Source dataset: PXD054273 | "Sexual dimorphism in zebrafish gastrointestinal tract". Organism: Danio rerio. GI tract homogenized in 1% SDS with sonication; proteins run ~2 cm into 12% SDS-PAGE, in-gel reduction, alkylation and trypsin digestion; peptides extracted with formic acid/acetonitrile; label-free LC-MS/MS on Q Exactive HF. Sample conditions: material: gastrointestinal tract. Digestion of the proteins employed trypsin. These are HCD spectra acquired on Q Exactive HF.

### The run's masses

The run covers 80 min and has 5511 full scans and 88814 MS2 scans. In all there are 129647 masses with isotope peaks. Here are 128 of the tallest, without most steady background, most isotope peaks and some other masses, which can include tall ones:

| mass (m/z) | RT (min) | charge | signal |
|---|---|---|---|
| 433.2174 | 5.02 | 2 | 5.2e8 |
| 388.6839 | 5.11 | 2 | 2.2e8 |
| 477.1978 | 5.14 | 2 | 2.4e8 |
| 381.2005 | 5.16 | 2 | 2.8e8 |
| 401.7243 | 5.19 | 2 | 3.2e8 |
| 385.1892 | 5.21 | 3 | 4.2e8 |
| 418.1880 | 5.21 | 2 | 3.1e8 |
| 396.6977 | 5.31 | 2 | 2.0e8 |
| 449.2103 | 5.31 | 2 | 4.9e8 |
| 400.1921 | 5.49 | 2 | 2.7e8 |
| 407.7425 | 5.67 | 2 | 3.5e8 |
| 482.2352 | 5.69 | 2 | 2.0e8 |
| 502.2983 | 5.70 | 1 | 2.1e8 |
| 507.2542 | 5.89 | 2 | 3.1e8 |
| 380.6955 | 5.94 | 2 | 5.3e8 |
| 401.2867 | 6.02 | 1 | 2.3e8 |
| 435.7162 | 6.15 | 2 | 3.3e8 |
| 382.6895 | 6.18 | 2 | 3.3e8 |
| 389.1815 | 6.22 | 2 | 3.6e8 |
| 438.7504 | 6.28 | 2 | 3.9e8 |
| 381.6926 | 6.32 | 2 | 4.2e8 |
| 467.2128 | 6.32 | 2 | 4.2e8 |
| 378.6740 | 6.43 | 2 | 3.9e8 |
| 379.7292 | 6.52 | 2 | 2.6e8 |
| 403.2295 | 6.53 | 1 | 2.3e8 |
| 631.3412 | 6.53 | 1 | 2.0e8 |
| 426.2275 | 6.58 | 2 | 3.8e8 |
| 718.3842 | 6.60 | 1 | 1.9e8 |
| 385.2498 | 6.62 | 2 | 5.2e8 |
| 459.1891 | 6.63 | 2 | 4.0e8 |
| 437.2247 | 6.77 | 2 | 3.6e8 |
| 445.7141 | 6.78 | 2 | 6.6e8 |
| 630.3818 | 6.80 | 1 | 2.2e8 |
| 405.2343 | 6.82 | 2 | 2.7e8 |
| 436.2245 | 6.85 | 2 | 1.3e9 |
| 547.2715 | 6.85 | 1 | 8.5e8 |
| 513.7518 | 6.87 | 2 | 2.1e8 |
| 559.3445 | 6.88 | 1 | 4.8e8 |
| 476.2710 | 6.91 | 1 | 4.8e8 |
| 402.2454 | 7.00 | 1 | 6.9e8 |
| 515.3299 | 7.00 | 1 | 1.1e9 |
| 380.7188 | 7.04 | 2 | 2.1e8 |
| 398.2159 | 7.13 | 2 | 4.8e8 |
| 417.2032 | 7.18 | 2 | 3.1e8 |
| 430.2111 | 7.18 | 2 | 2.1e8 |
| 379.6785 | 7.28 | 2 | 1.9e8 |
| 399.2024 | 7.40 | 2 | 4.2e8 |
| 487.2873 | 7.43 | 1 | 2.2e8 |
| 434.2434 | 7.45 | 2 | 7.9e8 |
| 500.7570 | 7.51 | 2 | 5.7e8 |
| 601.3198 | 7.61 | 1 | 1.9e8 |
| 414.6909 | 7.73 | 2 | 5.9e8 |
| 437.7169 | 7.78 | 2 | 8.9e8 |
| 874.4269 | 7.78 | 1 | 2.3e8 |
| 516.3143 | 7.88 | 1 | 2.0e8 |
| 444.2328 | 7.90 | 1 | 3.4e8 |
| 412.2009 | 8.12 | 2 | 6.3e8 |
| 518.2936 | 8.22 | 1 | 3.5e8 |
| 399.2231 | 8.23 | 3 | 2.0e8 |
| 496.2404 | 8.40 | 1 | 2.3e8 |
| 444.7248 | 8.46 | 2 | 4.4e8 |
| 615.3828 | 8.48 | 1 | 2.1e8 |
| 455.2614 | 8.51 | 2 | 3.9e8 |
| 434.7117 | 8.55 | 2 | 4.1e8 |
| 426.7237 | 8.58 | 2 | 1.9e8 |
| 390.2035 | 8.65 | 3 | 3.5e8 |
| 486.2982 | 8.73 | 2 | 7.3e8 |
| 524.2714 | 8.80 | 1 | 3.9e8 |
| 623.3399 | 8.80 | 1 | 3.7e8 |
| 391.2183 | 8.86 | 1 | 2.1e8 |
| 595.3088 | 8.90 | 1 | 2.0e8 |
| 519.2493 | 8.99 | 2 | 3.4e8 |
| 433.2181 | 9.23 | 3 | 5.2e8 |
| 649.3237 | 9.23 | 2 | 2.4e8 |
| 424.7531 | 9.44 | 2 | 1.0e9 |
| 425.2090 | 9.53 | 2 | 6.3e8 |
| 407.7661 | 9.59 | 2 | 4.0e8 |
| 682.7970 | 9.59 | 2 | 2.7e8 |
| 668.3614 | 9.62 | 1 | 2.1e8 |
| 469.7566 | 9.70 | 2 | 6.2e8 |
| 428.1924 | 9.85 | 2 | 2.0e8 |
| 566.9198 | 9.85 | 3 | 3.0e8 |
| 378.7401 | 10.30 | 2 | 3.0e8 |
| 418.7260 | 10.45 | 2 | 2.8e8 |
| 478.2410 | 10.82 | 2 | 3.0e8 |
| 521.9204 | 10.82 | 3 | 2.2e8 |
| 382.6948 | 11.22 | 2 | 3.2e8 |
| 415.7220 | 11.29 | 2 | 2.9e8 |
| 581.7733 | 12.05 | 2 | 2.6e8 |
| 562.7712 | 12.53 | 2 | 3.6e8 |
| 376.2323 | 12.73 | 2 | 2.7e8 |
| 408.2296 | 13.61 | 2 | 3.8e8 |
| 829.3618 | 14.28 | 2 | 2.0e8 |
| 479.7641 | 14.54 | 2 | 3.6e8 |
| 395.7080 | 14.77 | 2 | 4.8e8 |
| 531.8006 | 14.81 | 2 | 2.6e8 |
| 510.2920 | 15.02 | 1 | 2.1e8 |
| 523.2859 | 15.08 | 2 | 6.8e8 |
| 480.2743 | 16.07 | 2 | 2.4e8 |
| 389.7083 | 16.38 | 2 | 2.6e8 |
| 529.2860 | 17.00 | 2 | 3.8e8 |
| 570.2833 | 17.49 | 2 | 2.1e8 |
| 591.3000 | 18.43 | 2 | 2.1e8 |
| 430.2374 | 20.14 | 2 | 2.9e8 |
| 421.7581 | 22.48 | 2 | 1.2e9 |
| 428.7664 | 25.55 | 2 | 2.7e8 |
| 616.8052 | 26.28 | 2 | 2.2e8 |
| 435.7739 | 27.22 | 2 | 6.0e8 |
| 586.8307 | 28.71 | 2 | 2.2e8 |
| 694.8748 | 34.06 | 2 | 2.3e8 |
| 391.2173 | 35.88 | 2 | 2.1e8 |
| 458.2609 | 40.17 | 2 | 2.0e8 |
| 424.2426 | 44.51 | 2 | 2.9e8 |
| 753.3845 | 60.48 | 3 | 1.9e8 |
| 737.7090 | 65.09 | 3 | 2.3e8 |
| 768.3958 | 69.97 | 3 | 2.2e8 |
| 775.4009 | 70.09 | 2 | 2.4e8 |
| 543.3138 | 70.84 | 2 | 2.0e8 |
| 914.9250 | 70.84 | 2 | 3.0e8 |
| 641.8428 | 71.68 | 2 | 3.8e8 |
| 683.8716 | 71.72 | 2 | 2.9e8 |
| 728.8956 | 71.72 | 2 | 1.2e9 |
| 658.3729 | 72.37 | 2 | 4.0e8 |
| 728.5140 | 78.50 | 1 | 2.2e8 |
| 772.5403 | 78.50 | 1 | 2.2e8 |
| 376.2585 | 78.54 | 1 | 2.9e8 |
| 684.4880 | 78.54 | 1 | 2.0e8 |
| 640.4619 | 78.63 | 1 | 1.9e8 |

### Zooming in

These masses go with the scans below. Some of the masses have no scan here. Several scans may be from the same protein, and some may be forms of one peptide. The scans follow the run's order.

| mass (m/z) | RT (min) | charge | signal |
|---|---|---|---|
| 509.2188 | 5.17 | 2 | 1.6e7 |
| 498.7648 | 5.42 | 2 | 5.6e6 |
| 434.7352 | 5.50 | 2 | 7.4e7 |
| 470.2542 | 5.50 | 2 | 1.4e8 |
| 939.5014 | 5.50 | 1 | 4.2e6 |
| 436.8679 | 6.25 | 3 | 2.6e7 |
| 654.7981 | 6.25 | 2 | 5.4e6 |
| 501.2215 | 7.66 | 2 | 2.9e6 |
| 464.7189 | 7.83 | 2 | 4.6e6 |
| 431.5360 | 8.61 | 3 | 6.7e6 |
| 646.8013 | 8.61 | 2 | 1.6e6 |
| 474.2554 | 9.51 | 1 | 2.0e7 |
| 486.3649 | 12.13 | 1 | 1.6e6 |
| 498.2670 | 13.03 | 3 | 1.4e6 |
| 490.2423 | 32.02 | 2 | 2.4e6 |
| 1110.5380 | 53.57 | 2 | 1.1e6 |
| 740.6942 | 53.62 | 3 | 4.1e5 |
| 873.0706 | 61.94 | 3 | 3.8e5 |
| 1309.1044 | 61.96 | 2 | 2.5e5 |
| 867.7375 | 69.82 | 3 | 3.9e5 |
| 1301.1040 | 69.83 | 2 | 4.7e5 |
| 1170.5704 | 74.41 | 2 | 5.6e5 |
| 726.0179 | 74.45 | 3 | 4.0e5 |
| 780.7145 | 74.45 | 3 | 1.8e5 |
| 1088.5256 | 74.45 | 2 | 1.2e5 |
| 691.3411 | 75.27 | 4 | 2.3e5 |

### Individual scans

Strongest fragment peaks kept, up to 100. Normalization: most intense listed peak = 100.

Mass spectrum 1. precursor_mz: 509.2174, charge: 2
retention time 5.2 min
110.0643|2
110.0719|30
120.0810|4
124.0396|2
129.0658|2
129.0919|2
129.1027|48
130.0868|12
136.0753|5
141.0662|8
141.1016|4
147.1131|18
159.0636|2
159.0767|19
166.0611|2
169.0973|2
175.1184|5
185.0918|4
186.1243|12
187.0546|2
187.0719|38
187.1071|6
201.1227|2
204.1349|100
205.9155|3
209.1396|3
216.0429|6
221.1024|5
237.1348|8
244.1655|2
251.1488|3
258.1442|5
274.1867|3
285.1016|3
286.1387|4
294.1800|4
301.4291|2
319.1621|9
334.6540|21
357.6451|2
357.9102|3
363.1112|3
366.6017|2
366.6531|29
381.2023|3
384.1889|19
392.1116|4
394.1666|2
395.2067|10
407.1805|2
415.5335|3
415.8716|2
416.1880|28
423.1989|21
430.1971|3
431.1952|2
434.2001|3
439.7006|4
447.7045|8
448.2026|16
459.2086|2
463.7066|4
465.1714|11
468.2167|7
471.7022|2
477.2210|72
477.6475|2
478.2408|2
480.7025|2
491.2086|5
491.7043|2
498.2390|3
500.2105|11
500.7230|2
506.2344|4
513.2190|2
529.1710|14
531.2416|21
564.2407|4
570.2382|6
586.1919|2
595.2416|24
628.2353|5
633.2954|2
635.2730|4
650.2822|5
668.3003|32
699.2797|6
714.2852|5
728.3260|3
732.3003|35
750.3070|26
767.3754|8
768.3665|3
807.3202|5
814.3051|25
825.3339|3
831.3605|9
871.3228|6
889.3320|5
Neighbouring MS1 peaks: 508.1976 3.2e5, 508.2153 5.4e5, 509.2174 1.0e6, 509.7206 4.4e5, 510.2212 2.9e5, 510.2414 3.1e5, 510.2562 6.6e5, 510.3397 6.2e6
Ion assignments: immonium H 110.07 | y1-18 129.10 | y1-17 130.09 | y1 147.11 | a2 159.08 | y2-18 186.12 | b2 187.07 | y2-17 187.11 | y2 204.13 | internal-VH-28 209.14 | internal-VH 237.13 | a3 258.14 | internal-HM(ox) 285.10 | b3 286.14 | y3 319.16 | y6-64^2 334.65 | y6-18^2 357.65 | y6^2 366.65 | y7-64^2 384.19 | internal-M(ox)ED 392.11 | a4 395.21 | y7-18^2 407.18 | y7^2 416.19 | b4 423.20 | y4-18 430.20 | y4 448.20 | y8-18^2 471.70 | parent-64^2 477.22 | parent-18^2 500.21 | b5-64 506.23 | internal-HM(ox)ED 529.17 | y5-64 531.24 | b5 570.24 | y5 595.24 | y6-64 668.30 | b6 699.28 | y6-18 714.29 | y6 732.30 | b7-64 750.31 | b7 814.31 | y7 831.36 | b8 871.32
Putative peptide: GEVHM(ox)EDGK
ID confidence: 99%
Source protein: Glyceraldehyde-3-phosphate dehydrogenase 2 (gapdh-2, Q5MJ86)

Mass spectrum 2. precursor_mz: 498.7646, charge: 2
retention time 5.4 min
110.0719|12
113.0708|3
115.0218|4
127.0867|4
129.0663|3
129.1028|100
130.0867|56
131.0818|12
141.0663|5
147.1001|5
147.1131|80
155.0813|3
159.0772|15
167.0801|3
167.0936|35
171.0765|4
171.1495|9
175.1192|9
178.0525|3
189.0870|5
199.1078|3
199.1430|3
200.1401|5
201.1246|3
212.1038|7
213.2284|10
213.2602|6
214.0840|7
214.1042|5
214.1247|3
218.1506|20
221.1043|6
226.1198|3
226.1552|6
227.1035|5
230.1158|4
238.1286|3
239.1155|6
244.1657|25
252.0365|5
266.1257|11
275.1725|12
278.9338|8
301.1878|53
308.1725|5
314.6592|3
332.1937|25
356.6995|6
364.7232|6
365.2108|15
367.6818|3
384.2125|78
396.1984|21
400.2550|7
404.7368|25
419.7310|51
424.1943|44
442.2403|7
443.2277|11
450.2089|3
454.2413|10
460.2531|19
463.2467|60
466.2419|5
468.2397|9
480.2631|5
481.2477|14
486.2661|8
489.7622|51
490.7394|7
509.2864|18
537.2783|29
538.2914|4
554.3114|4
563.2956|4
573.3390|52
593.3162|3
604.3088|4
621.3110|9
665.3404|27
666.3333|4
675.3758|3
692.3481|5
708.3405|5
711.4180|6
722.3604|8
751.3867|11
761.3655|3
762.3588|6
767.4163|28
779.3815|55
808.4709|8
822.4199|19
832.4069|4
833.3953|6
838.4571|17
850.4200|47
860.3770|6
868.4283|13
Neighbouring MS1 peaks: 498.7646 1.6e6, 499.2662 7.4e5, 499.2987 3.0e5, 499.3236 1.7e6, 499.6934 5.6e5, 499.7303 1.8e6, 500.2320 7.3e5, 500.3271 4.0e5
Ion assignments: immonium H 110.07 | internal-GA 129.07 | y1-18 129.10 | y1-17 130.09 | a2 131.08 | b2-18 141.07 | y1 147.11 | b2 159.08 | y2-18 200.14 | y2-17 201.12 | b3-18 212.10 | y2 218.15 | b3 230.12 | internal-AH(cam)-28 238.13 | internal-AH(cam) 266.13 | y3 275.17 | internal-H(cam)I 308.17 | y4 332.19 | y7^2 384.21 | a4 396.20 | y8^2 419.73 | b4 424.19 | y5-17 443.23 | y9-18^2 454.24 | y5 460.25 | y9^2 463.25 | internal-SAH(cam)I 466.24 | parent-18^2 489.76 | a5 509.29 | b5 537.28 | y6 573.34 | b6 665.34 | b7 722.36 | a8 751.39 | b8-18 761.37 | b8-17 762.36 | y7 767.42 | b8 779.38 | a9 822.42 | b9-18 832.41 | b9-17 833.40 | y8 838.46 | b9 850.42
Putative peptide: ASAH(cam)IQGGAK
ID confidence: 90%
Source protein: Glyceraldehyde-3-phosphate dehydrogenase 2 (gapdh-2, Q5MJ86)

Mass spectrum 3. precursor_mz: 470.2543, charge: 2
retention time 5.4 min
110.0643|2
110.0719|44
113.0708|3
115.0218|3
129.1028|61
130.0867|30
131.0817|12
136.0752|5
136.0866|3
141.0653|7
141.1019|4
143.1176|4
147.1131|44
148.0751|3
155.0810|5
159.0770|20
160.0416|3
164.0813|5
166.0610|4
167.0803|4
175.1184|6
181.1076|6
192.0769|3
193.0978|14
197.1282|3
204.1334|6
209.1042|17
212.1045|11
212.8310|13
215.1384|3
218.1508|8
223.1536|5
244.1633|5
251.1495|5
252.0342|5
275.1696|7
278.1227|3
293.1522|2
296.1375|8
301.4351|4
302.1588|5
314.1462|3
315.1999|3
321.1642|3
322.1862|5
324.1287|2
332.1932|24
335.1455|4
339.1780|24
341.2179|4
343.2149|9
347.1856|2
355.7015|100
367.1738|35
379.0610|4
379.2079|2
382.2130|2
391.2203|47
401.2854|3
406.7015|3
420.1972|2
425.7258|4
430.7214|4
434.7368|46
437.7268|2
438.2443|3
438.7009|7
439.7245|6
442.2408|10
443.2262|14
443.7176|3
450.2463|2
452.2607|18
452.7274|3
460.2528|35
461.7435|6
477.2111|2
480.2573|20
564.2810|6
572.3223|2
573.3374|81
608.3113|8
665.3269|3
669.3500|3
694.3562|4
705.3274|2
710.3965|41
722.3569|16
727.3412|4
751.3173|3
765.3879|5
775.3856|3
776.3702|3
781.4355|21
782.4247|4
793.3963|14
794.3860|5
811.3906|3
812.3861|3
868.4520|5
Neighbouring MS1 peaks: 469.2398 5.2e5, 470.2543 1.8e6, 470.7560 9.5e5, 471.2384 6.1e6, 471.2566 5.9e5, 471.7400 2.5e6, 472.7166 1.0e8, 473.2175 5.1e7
Against scan 2, this peptide measures about 57.02 Da lighter. Shared peaks include that scan's b2, y1, y2, y3, y4, y5 and y6. Moved by the same mass: scan 2's b4 to 367.17, b5 to 480.26, b6 to 608.31, b8 to 722.36, b9 to 793.40.
Ion assignments: immonium H 110.07 | y1-18 129.10 | y1-17 130.09 | a2 131.08 | b2-18 141.07 | y1 147.11 | b2 159.08 | internal-AH-28 181.11 | internal-AH 209.10 | b3-18 212.10 | y2 218.15 | internal-HI-28 223.15 | internal-HI 251.15 | y3 275.17 | internal-SAH 296.14 | internal-QGGA 314.15 | internal-AHI 322.19 | y4 332.19 | a4 339.18 | y7-17^2 347.19 | y7^2 355.70 | b4 367.17 | internal-HIQ 379.21 | y8^2 391.22 | y9^2 434.74 | y5-17 443.23 | internal-AHIQ 450.25 | a5 452.26 | y5 460.25 | parent-17^2 461.74 | b5 480.26 | y6 573.34 | b6 608.31 | b8-17 705.33 | y7 710.40 | b8 722.36 | b9-18 775.39 | b9-17 776.37 | y8 781.44 | b9 793.40
Putative peptide: ASAHIQGGAK
ID confidence: 99%
Source protein: Glyceraldehyde-3-phosphate dehydrogenase 2 (gapdh-2, Q5MJ86)

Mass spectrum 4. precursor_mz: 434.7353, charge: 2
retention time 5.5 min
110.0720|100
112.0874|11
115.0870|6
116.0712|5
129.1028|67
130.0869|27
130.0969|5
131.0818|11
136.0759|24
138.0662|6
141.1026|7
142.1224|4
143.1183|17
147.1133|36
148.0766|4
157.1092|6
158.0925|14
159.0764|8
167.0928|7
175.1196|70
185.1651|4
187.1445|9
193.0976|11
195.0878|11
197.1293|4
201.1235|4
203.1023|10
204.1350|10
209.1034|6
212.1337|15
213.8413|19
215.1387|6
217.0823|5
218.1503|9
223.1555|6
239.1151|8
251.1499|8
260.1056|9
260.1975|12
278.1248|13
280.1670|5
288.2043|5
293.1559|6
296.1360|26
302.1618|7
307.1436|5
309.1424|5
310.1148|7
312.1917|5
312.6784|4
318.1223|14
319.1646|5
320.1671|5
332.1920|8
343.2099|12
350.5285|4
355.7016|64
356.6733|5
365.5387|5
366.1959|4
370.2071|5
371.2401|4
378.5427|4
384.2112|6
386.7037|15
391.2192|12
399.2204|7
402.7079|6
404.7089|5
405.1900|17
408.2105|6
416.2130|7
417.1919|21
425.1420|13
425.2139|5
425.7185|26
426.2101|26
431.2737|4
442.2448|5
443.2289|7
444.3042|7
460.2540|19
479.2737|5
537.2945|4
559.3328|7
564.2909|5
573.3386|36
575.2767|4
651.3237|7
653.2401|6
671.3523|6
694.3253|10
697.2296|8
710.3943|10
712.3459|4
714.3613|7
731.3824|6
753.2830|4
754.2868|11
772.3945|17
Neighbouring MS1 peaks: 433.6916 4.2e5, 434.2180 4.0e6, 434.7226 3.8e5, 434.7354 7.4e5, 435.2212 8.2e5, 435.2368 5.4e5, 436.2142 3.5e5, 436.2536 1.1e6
Compared with scan 3, the neutral mass is about 71.04 Da lighter. The two peak together, so the shorter may have broken off the longer in the ion source. The peaks in common include scan 3's y1, y2, y4, y5, y6, y7, y7^2 and y8^2. Shifted by that mass: that scan's b4 to 296.14 (b3 here), b8 to 651.32 (b7 here).
Ion assignments: immonium H 110.07 | y1-18 129.10 | y1-17 130.09 | a2 131.08 | y1 147.11 | b2 159.08 | y2-17 201.12 | y2 218.15 | b3-18 278.12 | b3 296.14 | y4 332.19 | y7^2 355.70 | y8^2 391.22 | y5-17 443.23 | y5 460.25 | y6 573.34 | b7 651.32 | y7 710.39
Putative peptide: SAHIQGGAK
ID confidence: 99%
Source protein: Glyceraldehyde-3-phosphate dehydrogenase 2 (gapdh-2, Q5MJ86)

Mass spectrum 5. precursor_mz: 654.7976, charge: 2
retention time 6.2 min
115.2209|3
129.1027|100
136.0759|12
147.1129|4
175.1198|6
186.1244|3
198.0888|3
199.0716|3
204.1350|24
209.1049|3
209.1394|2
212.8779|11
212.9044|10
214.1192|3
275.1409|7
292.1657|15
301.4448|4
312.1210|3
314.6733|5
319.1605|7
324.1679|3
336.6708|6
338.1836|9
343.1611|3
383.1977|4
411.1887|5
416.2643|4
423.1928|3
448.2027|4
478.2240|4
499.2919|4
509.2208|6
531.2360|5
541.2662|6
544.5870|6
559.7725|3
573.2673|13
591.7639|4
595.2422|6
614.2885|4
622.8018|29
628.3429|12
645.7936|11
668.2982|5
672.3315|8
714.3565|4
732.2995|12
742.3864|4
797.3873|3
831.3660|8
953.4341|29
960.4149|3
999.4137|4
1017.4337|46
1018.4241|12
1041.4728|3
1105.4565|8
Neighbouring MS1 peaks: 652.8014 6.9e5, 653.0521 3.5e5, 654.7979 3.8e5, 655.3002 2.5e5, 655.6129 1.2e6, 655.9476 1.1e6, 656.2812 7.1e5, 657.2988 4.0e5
Against scan 1, this peptide measures about 291.16 Da heavier. Shared peaks include scan 1's y1, y2, y3, y4, y5, y6 and y7. Shifted by that mass: that scan's b2 to 478.22 (b4 here), b4 to 714.36 (b6 here), b7 to 1105.46 (b9 here).
Ion assignments: y1-18 129.10 | immonium Y 136.08 | y1 147.11 | y2-18 186.12 | y2 204.14 | b2-17 275.14 | b2 292.17 | y3 319.16 | y4 448.20 | b4 478.22 | y9^2 509.22 | y10-64^2 541.27 | y10^2 573.27 | y5 595.24 | parent-64^2 622.80 | parent-18^2 645.79 | y6-64 668.30 | b6 714.36 | y6 732.30 | y7 831.37 | y9-64 953.43 | y8 960.41 | y9-18 999.41 | y9 1017.43 | b9 1105.46
Putative peptide: YKGEVHM(ox)EDGK
ID confidence: 99%
Source protein: Glyceraldehyde-3-phosphate dehydrogenase 2 (gapdh-2, Q5MJ86)

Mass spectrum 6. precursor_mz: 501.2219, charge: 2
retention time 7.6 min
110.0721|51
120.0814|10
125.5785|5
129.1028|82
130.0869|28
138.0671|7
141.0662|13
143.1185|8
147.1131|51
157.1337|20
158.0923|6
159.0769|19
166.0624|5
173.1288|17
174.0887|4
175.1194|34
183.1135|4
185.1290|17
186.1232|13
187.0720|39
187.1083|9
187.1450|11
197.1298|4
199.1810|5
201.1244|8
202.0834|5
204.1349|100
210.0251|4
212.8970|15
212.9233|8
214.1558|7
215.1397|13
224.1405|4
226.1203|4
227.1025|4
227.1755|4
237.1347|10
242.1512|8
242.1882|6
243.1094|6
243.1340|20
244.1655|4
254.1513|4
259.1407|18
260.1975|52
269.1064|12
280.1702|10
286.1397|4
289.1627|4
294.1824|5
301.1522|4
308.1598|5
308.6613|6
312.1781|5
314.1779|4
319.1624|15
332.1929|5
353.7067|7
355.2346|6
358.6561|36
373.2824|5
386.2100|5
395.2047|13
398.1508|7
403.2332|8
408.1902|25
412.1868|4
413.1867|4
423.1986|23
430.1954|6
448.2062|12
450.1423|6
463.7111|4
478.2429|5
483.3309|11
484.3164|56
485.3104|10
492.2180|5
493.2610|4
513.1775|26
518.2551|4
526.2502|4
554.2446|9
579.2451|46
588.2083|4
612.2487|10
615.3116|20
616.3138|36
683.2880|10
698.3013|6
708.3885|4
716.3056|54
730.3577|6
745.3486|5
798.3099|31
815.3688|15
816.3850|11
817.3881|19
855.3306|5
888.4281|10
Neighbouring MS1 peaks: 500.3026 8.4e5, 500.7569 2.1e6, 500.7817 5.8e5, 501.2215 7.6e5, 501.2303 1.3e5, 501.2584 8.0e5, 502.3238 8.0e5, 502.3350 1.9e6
Compared with scan 1, this peptide measures about 15.99 Da lighter. The peaks in common include scan 1's b2, b3, b4, y1, y2, y3 and y4. Shifted by that mass: that scan's b5 to 554.24, b6 to 683.29, b7 to 798.31, b8 to 855.33, y5 to 579.25.
Ion assignments: immonium H 110.07 | y1-18 129.10 | y1-17 130.09 | y1 147.11 | a2 159.08 | y2-18 186.12 | b2 187.07 | y2-17 187.11 | y2 204.13 | internal-VH 237.13 | internal-HM 269.11 | b3 286.14 | y3-18 301.15 | y3 319.16 | y6^2 358.66 | a4 395.20 | internal-HME 398.15 | y7^2 408.19 | b4 423.20 | y4-18 430.20 | y4 448.21 | y8-18^2 463.71 | parent-18^2 492.22 | internal-HMED 513.18 | b5 554.24 | y5 579.25 | b6 683.29 | y6-18 698.30 | y6 716.31 | b7 798.31 | y7 815.37 | b8 855.33
Putative peptide: GEVHMEDGK
ID confidence: 99%
Source protein: Glyceraldehyde-3-phosphate dehydrogenase 2 (gapdh-2, Q5MJ86)

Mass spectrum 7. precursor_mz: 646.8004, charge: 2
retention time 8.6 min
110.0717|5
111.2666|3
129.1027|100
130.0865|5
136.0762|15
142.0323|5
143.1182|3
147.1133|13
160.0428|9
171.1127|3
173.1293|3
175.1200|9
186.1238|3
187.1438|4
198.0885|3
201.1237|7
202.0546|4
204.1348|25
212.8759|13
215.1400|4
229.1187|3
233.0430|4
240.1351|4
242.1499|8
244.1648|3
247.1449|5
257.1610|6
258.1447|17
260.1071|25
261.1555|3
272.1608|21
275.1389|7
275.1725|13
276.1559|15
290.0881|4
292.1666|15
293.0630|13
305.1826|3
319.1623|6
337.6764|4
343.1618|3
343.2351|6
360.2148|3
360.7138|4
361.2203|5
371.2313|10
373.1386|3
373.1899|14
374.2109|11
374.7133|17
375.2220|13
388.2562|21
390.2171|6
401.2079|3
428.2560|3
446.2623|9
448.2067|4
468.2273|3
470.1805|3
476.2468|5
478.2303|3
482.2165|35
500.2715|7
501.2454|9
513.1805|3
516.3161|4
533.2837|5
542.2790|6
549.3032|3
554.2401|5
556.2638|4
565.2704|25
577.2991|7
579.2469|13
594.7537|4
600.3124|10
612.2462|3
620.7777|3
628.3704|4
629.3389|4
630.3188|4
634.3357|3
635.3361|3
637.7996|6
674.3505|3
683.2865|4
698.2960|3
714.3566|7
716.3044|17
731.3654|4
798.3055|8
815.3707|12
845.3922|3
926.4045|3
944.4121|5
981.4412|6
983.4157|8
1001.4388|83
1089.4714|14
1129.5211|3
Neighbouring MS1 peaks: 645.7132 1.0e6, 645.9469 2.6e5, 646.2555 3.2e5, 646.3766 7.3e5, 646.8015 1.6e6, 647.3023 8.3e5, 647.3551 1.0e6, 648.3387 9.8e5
Compared with scan 5, the neutral mass is about 15.99 Da lighter. Shared peaks include scan 5's b2, b4, b6, y1, y2, y3 and y4. Shifted by that mass: that scan's b9 to 1089.47, y5 to 579.25, y6 to 716.30, y7 to 815.37, y8 to 944.41.
Ion assignments: immonium H 110.07 | y1-18 129.10 | y1-17 130.09 | immonium Y 136.08 | y1 147.11 | y2-18 186.12 | y2 204.13 | b2-17 275.14 | b2 292.17 | y3 319.16 | y4 448.21 | b4 478.23 | internal-HMED 513.18 | a5 549.30 | y10-18^2 556.26 | y10^2 565.27 | b5 577.30 | y5 579.25 | parent-18^2 637.80 | y6-18 698.30 | b6 714.36 | y6 716.30 | y7 815.37 | b7 845.39 | y8-18 926.40 | y8 944.41 | y9 1001.44 | b9 1089.47
Putative peptide: YKGEVHMEDGK
ID confidence: 99%
Source protein: Glyceraldehyde-3-phosphate dehydrogenase 2 (gapdh-2, Q5MJ86)

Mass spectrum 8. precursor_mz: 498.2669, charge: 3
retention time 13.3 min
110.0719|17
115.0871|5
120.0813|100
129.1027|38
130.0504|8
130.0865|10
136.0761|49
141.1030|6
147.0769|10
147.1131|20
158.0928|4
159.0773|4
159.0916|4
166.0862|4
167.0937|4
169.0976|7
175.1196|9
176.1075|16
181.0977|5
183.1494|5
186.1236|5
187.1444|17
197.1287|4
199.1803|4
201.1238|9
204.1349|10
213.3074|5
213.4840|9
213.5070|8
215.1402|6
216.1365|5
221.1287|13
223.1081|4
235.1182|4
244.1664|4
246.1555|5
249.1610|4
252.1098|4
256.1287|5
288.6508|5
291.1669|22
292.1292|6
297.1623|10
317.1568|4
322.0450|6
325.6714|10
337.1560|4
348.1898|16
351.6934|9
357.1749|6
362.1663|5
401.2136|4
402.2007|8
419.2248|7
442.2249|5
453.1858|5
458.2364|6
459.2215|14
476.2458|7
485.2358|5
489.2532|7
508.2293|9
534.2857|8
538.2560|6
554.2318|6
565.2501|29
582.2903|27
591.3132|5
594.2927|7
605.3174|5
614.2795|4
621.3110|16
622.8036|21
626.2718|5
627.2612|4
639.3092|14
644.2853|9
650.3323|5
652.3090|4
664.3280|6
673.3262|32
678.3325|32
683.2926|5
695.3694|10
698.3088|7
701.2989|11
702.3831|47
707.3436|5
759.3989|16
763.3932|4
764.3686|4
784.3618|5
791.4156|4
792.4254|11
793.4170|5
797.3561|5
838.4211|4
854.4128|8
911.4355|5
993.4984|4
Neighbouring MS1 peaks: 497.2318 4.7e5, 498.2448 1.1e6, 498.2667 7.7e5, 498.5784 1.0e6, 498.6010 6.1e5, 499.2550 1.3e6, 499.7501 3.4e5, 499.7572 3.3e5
Ion assignments: immonium H 110.07 | y1-18 129.10 | y1-17 130.09 | y1 147.11 | y2-17 201.12 | y8^2 351.69 | y6 534.29 | b5 565.25 | b12-17^2 594.29 | y7 605.32 | b6 678.33 | y8 702.38 | b7 791.42
Putative peptide: GAH(cam)QNIIPASTGAAK
ID confidence: 30%
Also possible: (cam)-GAHQNIIPASTGAAK (5%)
Same sequence; the site is what is uncertain.
Source protein: Glyceraldehyde-3-phosphate dehydrogenase 2 (gapdh-2, Q5MJ86), if the peptide is right

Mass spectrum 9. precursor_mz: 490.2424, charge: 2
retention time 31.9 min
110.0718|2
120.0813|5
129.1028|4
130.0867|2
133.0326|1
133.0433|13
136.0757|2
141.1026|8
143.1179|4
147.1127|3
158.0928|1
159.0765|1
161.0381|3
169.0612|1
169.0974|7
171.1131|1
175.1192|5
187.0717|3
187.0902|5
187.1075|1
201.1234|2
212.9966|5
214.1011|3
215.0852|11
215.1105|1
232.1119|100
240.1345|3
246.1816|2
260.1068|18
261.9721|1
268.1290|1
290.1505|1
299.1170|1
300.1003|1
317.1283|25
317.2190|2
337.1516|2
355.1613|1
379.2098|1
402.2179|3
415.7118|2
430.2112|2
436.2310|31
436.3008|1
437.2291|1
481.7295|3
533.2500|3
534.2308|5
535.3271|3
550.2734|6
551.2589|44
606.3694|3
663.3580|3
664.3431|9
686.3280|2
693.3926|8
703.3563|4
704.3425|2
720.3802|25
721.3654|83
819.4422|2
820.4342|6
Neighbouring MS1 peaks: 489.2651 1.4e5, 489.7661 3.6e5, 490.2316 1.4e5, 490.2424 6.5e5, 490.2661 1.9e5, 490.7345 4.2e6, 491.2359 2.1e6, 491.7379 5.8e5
Ion assignments: immonium F 120.08 | a1 133.04 | internal-GI-28 143.12 | y1-17 158.09 | internal-GI 171.11 | y1 175.12 | a2 232.11 | b2 260.11 | b3-18 299.12 | b3 317.13 | y3 379.21 | a4 402.22 | b4 430.21 | y4 436.23 | parent-17^2 481.73 | y5-17 533.25 | y5 550.27 | y6 663.36 | y7-17 703.36 | y7 720.38 | y8 819.44
Putative peptide: C(cam)VGINGFGR
ID confidence: 99%
Source protein: Glyceraldehyde-3-phosphate dehydrogenase 2 (gapdh-2, Q5MJ86)

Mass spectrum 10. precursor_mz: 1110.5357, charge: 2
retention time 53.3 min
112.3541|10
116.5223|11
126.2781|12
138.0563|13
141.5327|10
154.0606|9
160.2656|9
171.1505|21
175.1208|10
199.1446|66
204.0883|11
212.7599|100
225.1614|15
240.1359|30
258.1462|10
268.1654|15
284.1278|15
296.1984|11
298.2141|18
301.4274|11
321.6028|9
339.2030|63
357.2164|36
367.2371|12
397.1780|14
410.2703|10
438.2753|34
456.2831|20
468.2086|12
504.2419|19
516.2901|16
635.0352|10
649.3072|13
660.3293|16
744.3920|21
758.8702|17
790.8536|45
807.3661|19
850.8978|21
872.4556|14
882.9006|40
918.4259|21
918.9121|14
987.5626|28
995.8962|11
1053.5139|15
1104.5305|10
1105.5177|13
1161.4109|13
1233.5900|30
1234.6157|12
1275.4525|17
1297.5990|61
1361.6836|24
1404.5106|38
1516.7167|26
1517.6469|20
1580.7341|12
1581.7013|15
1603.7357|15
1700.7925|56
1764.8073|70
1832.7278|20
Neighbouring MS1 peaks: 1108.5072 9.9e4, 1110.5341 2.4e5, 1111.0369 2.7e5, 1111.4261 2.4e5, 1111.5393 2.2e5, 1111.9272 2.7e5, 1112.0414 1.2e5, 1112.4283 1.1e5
Ion assignments: a2 171.15 | b2 199.14 | internal-VSA-18 240.14 | internal-VSA 258.15 | internal-PDA 284.13 | b3 298.21 | internal-VVSA 357.22 | b4-18 367.24 | b5-18 438.28 | b5 456.28 | internal-PSPDA 468.21 | y4 504.24 | y11^2 649.31 | y6 660.33 | y14^2 790.85 | y7 807.37 | y16^2 882.90 | y17^2 918.43 | y9 1053.51 | y11 1297.60 | y14-64 1516.72 | y14 1580.73 | y16-64 1700.79 | y16 1764.81
Putative peptide: VVVSAPSPDAPM(ox)FVM(ox)GVNQDK
ID confidence: 99%
Source protein: Glyceraldehyde-3-phosphate dehydrogenase 2 (gapdh-2, Q5MJ86)

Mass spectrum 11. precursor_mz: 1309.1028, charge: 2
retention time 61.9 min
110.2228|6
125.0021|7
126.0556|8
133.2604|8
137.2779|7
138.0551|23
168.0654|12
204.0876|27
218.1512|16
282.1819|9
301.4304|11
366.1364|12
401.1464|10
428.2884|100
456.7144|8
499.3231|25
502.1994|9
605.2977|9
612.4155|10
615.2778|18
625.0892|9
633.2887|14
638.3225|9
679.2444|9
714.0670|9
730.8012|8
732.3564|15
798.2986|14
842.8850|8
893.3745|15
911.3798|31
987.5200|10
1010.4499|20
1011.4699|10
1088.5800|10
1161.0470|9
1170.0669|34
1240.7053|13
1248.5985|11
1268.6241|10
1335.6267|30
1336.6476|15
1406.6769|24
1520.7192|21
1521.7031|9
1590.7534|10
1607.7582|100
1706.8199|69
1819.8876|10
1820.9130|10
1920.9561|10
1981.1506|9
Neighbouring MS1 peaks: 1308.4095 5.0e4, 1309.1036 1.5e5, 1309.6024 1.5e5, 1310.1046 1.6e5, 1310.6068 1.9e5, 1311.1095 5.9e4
Ion assignments: y2 218.15 | internal-LAP 282.18 | y4 428.29 | y5 499.32 | y6 612.42 | internal-PSSM(ox)TI 633.29 | b6-18 679.24 | b7 798.30 | b8-18 893.37 | b8 911.38 | y9 987.52 | b9 1010.45 | y10 1088.58 | y22-18^2 1161.05 | y22^2 1170.07 | y11 1248.60 | y12 1335.63 | y13 1406.68 | y14 1520.72 | y15-17 1590.75 | y15 1607.76 | y16 1706.82 | y17 1819.89 | y18 1920.96
Putative peptide: YDPSSM(ox)TIVSNASC(cam)TTNC(cam)LAPLAK
ID confidence: 99%
Source protein: Glyceraldehyde-3-phosphate dehydrogenase 2 (gapdh-2, Q5MJ86)

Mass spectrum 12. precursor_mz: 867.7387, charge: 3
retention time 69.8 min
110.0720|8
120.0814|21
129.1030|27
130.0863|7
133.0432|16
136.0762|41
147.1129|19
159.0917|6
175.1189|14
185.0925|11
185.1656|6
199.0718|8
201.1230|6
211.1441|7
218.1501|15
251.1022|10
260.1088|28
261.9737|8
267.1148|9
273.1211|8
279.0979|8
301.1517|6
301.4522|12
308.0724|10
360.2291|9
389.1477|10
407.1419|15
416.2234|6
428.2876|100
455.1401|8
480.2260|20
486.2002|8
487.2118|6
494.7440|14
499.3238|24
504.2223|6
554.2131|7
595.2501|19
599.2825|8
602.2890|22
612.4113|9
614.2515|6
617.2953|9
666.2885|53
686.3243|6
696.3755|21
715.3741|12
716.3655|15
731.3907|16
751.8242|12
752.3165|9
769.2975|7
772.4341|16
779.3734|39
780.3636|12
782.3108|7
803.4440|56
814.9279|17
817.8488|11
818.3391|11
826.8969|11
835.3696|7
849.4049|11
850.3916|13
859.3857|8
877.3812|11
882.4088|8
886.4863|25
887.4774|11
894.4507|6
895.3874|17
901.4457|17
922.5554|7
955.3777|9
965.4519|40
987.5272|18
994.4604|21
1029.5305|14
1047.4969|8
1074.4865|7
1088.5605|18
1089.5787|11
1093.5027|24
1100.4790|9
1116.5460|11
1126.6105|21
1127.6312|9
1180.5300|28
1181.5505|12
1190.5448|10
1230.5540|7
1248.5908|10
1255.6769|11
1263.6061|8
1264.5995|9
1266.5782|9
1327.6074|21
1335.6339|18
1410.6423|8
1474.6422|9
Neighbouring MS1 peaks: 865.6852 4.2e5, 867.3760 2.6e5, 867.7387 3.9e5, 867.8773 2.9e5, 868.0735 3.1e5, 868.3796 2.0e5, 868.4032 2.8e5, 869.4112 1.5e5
Compared with scan 11, this peptide measures about 16.00 Da lighter. Recurring here: scan 11's y2, y4, y5, y6, y9, y10, y11 and y12. Moved by the same mass: scan 11's b7 to 782.31, b8 to 895.39, b9 to 994.46.
Ion assignments: y1-18 129.10 | y1-17 130.09 | immonium C(cam) 133.04 | immonium Y 136.08 | y1 147.11 | y2-17 201.12 | y2 218.15 | a2 251.10 | internal-SNA 273.12 | b2 279.10 | internal-VSN 301.15 | y4 428.29 | y5 499.32 | y6 612.41 | internal-PSSMTI 617.30 | y7 772.43 | b7 782.31 | b8-18 877.38 | y8 886.49 | b8 895.39 | y17-18^2 901.45 | y9 987.53 | b9 994.46 | y10 1088.56 | y11 1248.59 | b12 1266.58 | y12 1335.63
Putative peptide: YDPSSMTIVSNASC(cam)TTNC(cam)LAPLAK
ID confidence: 99%
Source protein: Glyceraldehyde-3-phosphate dehydrogenase 2 (gapdh-2, Q5MJ86)

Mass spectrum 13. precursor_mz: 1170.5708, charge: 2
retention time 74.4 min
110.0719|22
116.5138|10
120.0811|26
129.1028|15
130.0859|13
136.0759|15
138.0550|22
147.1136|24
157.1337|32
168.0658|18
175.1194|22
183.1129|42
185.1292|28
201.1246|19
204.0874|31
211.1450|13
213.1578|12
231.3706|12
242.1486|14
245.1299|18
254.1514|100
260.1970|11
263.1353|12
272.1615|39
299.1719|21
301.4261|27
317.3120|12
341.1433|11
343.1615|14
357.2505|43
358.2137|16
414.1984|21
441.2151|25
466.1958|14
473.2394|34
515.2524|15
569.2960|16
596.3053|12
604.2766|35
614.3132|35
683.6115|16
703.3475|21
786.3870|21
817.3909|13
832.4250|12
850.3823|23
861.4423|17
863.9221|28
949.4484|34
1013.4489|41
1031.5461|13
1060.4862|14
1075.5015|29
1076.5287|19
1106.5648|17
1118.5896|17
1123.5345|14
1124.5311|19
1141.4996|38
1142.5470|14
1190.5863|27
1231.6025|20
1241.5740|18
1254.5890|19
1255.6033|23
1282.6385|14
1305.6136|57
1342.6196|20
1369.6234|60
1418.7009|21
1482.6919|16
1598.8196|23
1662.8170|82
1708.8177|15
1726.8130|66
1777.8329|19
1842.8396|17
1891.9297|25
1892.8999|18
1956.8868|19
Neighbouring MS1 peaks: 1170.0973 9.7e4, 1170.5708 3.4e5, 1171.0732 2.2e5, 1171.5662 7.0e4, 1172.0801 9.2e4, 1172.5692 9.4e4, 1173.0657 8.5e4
Ion assignments: immonium F 120.08 | y1-18 129.10 | y1-17 130.09 | immonium Y 136.08 | y1 147.11 | b2-18 183.11 | b2 201.12 | b3-18 254.15 | b3 272.16 | internal-AIN 299.17 | internal-IND 343.16 | internal-PFI 358.21 | internal-AIND 414.20 | y3 441.22 | internal-DPFI 473.24 | b6-18 596.31 | y4 604.28 | b6 614.31 | y5 703.35 | y6-64 786.39 | y6 850.38 | y13^2 863.92 | y7-64 949.45 | y7 1013.45 | y8 1141.50 | y9-64 1190.59 | y9 1254.59 | y9 13C 1255.60 | y10-64 1305.61 | y10 1369.62 | y11-64 1418.70 | y11 1482.69 | y13-64 1662.82 | y13-18 1708.82 | y13 1726.81
Putative peptide: VTAINDPFIDLQYM(ox)VYM(ox)FK
ID confidence: 99%
Source protein: Glyceraldehyde-3-phosphate dehydrogenase 2 (gapdh-2, Q5MJ86)

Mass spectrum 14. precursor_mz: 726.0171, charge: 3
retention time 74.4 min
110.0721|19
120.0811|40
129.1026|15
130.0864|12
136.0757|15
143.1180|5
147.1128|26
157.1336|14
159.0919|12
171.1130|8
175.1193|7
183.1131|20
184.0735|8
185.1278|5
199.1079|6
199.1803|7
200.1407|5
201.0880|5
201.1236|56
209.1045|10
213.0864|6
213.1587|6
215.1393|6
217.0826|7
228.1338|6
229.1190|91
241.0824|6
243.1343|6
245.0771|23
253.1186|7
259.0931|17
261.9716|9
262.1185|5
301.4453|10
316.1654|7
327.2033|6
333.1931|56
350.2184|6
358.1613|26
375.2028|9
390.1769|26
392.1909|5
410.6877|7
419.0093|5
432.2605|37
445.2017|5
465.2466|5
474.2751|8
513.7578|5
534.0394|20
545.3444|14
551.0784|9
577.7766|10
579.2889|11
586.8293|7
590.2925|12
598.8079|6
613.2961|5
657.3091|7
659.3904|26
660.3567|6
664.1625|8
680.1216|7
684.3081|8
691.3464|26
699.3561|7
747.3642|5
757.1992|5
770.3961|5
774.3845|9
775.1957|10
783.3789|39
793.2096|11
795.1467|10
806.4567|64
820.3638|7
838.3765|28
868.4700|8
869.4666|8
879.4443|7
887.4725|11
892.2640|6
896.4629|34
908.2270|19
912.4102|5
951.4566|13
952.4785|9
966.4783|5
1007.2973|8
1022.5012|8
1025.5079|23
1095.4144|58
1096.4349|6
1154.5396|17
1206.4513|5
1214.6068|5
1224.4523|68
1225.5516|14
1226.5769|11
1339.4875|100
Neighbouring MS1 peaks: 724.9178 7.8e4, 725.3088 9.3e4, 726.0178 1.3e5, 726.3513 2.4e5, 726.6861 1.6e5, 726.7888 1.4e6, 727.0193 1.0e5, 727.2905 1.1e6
Ion assignments: immonium H 110.07 | immonium F 120.08 | immonium Y 136.08 | b2 213.16 | y2 253.12 | b3 350.22 | y3 390.18 | b7^2 392.19 | y7-18^2 410.69 | b4 465.25 | b10^2 577.78 | b5 579.29 | y5 590.29 | b11^2 613.30 | y6 691.35 | b7 783.38 | y7-18 820.36 | y7 838.38 | a8 868.47 | a8 13C 869.47 | b8-17 879.44 | b8 896.46 | y8 951.46 | y9 1022.50 | b9 1025.51 | b10 1154.54
Putative peptide: VIHDNFGIEEALM(ox)TTVHAY
ID confidence: 99%
Source protein: Glyceraldehyde-3-phosphate dehydrogenase 2 (gapdh-2, Q5MJ86)

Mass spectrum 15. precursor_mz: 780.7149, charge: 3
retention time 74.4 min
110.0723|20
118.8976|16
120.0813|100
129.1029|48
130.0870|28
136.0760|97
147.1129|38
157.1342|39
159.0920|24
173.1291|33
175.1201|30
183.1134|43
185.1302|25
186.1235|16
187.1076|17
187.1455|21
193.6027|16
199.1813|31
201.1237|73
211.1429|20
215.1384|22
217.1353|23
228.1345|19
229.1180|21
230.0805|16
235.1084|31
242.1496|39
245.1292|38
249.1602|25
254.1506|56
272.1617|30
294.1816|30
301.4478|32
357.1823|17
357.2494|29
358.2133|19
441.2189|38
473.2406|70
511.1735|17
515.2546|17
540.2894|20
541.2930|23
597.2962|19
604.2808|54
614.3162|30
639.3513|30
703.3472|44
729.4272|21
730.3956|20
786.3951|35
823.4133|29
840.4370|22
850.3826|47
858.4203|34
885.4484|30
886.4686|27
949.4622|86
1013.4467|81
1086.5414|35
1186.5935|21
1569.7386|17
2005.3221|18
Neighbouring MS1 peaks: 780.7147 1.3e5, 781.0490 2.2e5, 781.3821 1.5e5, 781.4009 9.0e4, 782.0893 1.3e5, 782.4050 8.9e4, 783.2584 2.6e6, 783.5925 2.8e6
Same neutral mass as scan 13, at another charge and at about the same time. The peaks in common include scan 13's b3, b6, y1, y3, y4, y5, y6 and y7.
Ion assignments: immonium F 120.08 | y1-18 129.10 | y1-17 130.09 | immonium Y 136.08 | y1 147.11 | internal-AI-28 157.13 | a2 173.13 | b2-18 183.11 | internal-AI 185.13 | b2 201.12 | internal-PF-28 217.14 | internal-IN 228.13 | internal-ID 229.12 | internal-LQ 242.15 | internal-PF 245.13 | b3-18 254.15 | b3 272.16 | y2 294.18 | internal-PFI 358.21 | y3 441.22 | internal-DPFI 473.24 | b6-17 597.30 | y4 604.28 | b6 614.32 | y5-64 639.35 | y5 703.35 | b8-18 840.44 | y6 850.38 | y7 1013.45 | b10 1086.54
Putative peptide: VTAINDPFIDLQYM(ox)VYM(ox)FK
ID confidence: 99%
Source protein: Glyceraldehyde-3-phosphate dehydrogenase 2 (gapdh-2, Q5MJ86)

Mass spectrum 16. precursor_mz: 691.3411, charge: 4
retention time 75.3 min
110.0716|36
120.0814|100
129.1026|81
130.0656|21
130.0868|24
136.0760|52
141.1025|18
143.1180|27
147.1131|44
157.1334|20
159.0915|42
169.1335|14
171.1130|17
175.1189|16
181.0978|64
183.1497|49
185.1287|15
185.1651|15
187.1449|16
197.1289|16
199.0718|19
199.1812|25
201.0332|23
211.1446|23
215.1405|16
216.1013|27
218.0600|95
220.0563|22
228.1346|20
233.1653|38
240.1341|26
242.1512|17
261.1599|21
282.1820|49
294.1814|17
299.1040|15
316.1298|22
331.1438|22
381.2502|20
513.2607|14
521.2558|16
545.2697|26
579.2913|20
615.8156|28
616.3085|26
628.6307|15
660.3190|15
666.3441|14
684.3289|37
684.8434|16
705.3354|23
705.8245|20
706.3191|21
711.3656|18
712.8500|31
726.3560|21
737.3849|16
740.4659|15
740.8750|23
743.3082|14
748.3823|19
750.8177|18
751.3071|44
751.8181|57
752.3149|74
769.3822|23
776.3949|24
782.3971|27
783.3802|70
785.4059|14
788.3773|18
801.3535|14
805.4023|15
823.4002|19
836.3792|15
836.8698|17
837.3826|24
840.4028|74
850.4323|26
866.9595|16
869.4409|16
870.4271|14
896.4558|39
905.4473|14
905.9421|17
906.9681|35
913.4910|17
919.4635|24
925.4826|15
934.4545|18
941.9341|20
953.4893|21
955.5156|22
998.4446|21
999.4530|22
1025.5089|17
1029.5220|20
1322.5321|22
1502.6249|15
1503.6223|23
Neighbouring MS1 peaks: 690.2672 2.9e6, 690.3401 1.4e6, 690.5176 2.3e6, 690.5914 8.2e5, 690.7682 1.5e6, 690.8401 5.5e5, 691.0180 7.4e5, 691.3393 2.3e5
Ion assignments: no ion series assigned
Putative peptide: not identified

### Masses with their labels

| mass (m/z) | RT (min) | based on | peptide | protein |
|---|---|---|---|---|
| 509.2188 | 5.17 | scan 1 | GEVHM(ox)EDGK | gapdh-2 |
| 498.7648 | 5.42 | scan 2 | ASAH(cam)IQGGAK | gapdh-2 |
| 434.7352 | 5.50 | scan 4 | SAHIQGGAK | gapdh-2 |
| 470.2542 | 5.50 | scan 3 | ASAHIQGGAK | gapdh-2 |
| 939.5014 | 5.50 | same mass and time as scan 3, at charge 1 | ASAHIQGGAK | gapdh-2 |
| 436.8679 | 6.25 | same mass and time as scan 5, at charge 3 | YKGEVHM(ox)EDGK | gapdh-2 |
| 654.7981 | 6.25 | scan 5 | YKGEVHM(ox)EDGK | gapdh-2 |
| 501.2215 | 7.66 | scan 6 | GEVHMEDGK | gapdh-2 |
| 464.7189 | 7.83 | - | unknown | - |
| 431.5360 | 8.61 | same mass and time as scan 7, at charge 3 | YKGEVHMEDGK | gapdh-2 |
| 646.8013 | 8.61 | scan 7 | YKGEVHMEDGK | gapdh-2 |
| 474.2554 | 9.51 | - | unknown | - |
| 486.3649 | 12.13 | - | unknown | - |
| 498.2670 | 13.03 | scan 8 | GAH(cam)QNIIPASTGAAK (only a guess) | gapdh-2, if the peptide is right |
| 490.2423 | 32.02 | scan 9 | C(cam)VGINGFGR | gapdh-2 |
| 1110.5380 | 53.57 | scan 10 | VVVSAPSPDAPM(ox)FVM(ox)GVNQDK | gapdh-2 |
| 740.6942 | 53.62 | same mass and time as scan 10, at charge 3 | VVVSAPSPDAPM(ox)FVM(ox)GVNQDK | gapdh-2 |
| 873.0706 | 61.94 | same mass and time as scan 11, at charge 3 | YDPSSM(ox)TIVSNASC(cam)TTNC(cam)LAPLAK | gapdh-2 |
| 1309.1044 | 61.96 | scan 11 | YDPSSM(ox)TIVSNASC(cam)TTNC(cam)LAPLAK | gapdh-2 |
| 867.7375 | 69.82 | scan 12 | YDPSSMTIVSNASC(cam)TTNC(cam)LAPLAK | gapdh-2 |
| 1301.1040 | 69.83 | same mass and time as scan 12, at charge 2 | YDPSSMTIVSNASC(cam)TTNC(cam)LAPLAK | gapdh-2 |
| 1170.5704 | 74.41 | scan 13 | VTAINDPFIDLQYM(ox)VYM(ox)FK | gapdh-2 |
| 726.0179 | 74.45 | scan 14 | VIHDNFGIEEALM(ox)TTVHAY | gapdh-2 |
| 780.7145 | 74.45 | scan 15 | VTAINDPFIDLQYM(ox)VYM(ox)FK | gapdh-2 |
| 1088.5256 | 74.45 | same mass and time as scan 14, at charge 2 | VIHDNFGIEEALM(ox)TTVHAY | gapdh-2 |
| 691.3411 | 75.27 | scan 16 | unknown | - |

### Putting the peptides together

- Scans 1, 2, 3, 4, 5, 6, 7, 9, 10, 11, 12, 13, 14 and 15: 9 peptides of Glyceraldehyde-3-phosphate dehydrogenase 2 (gapdh-2, Q5MJ86). These scans cover residues 5-13, 29-47, 55-65, 107-116 and 118-181 of its 335 residues. Scan 8 may belong here too.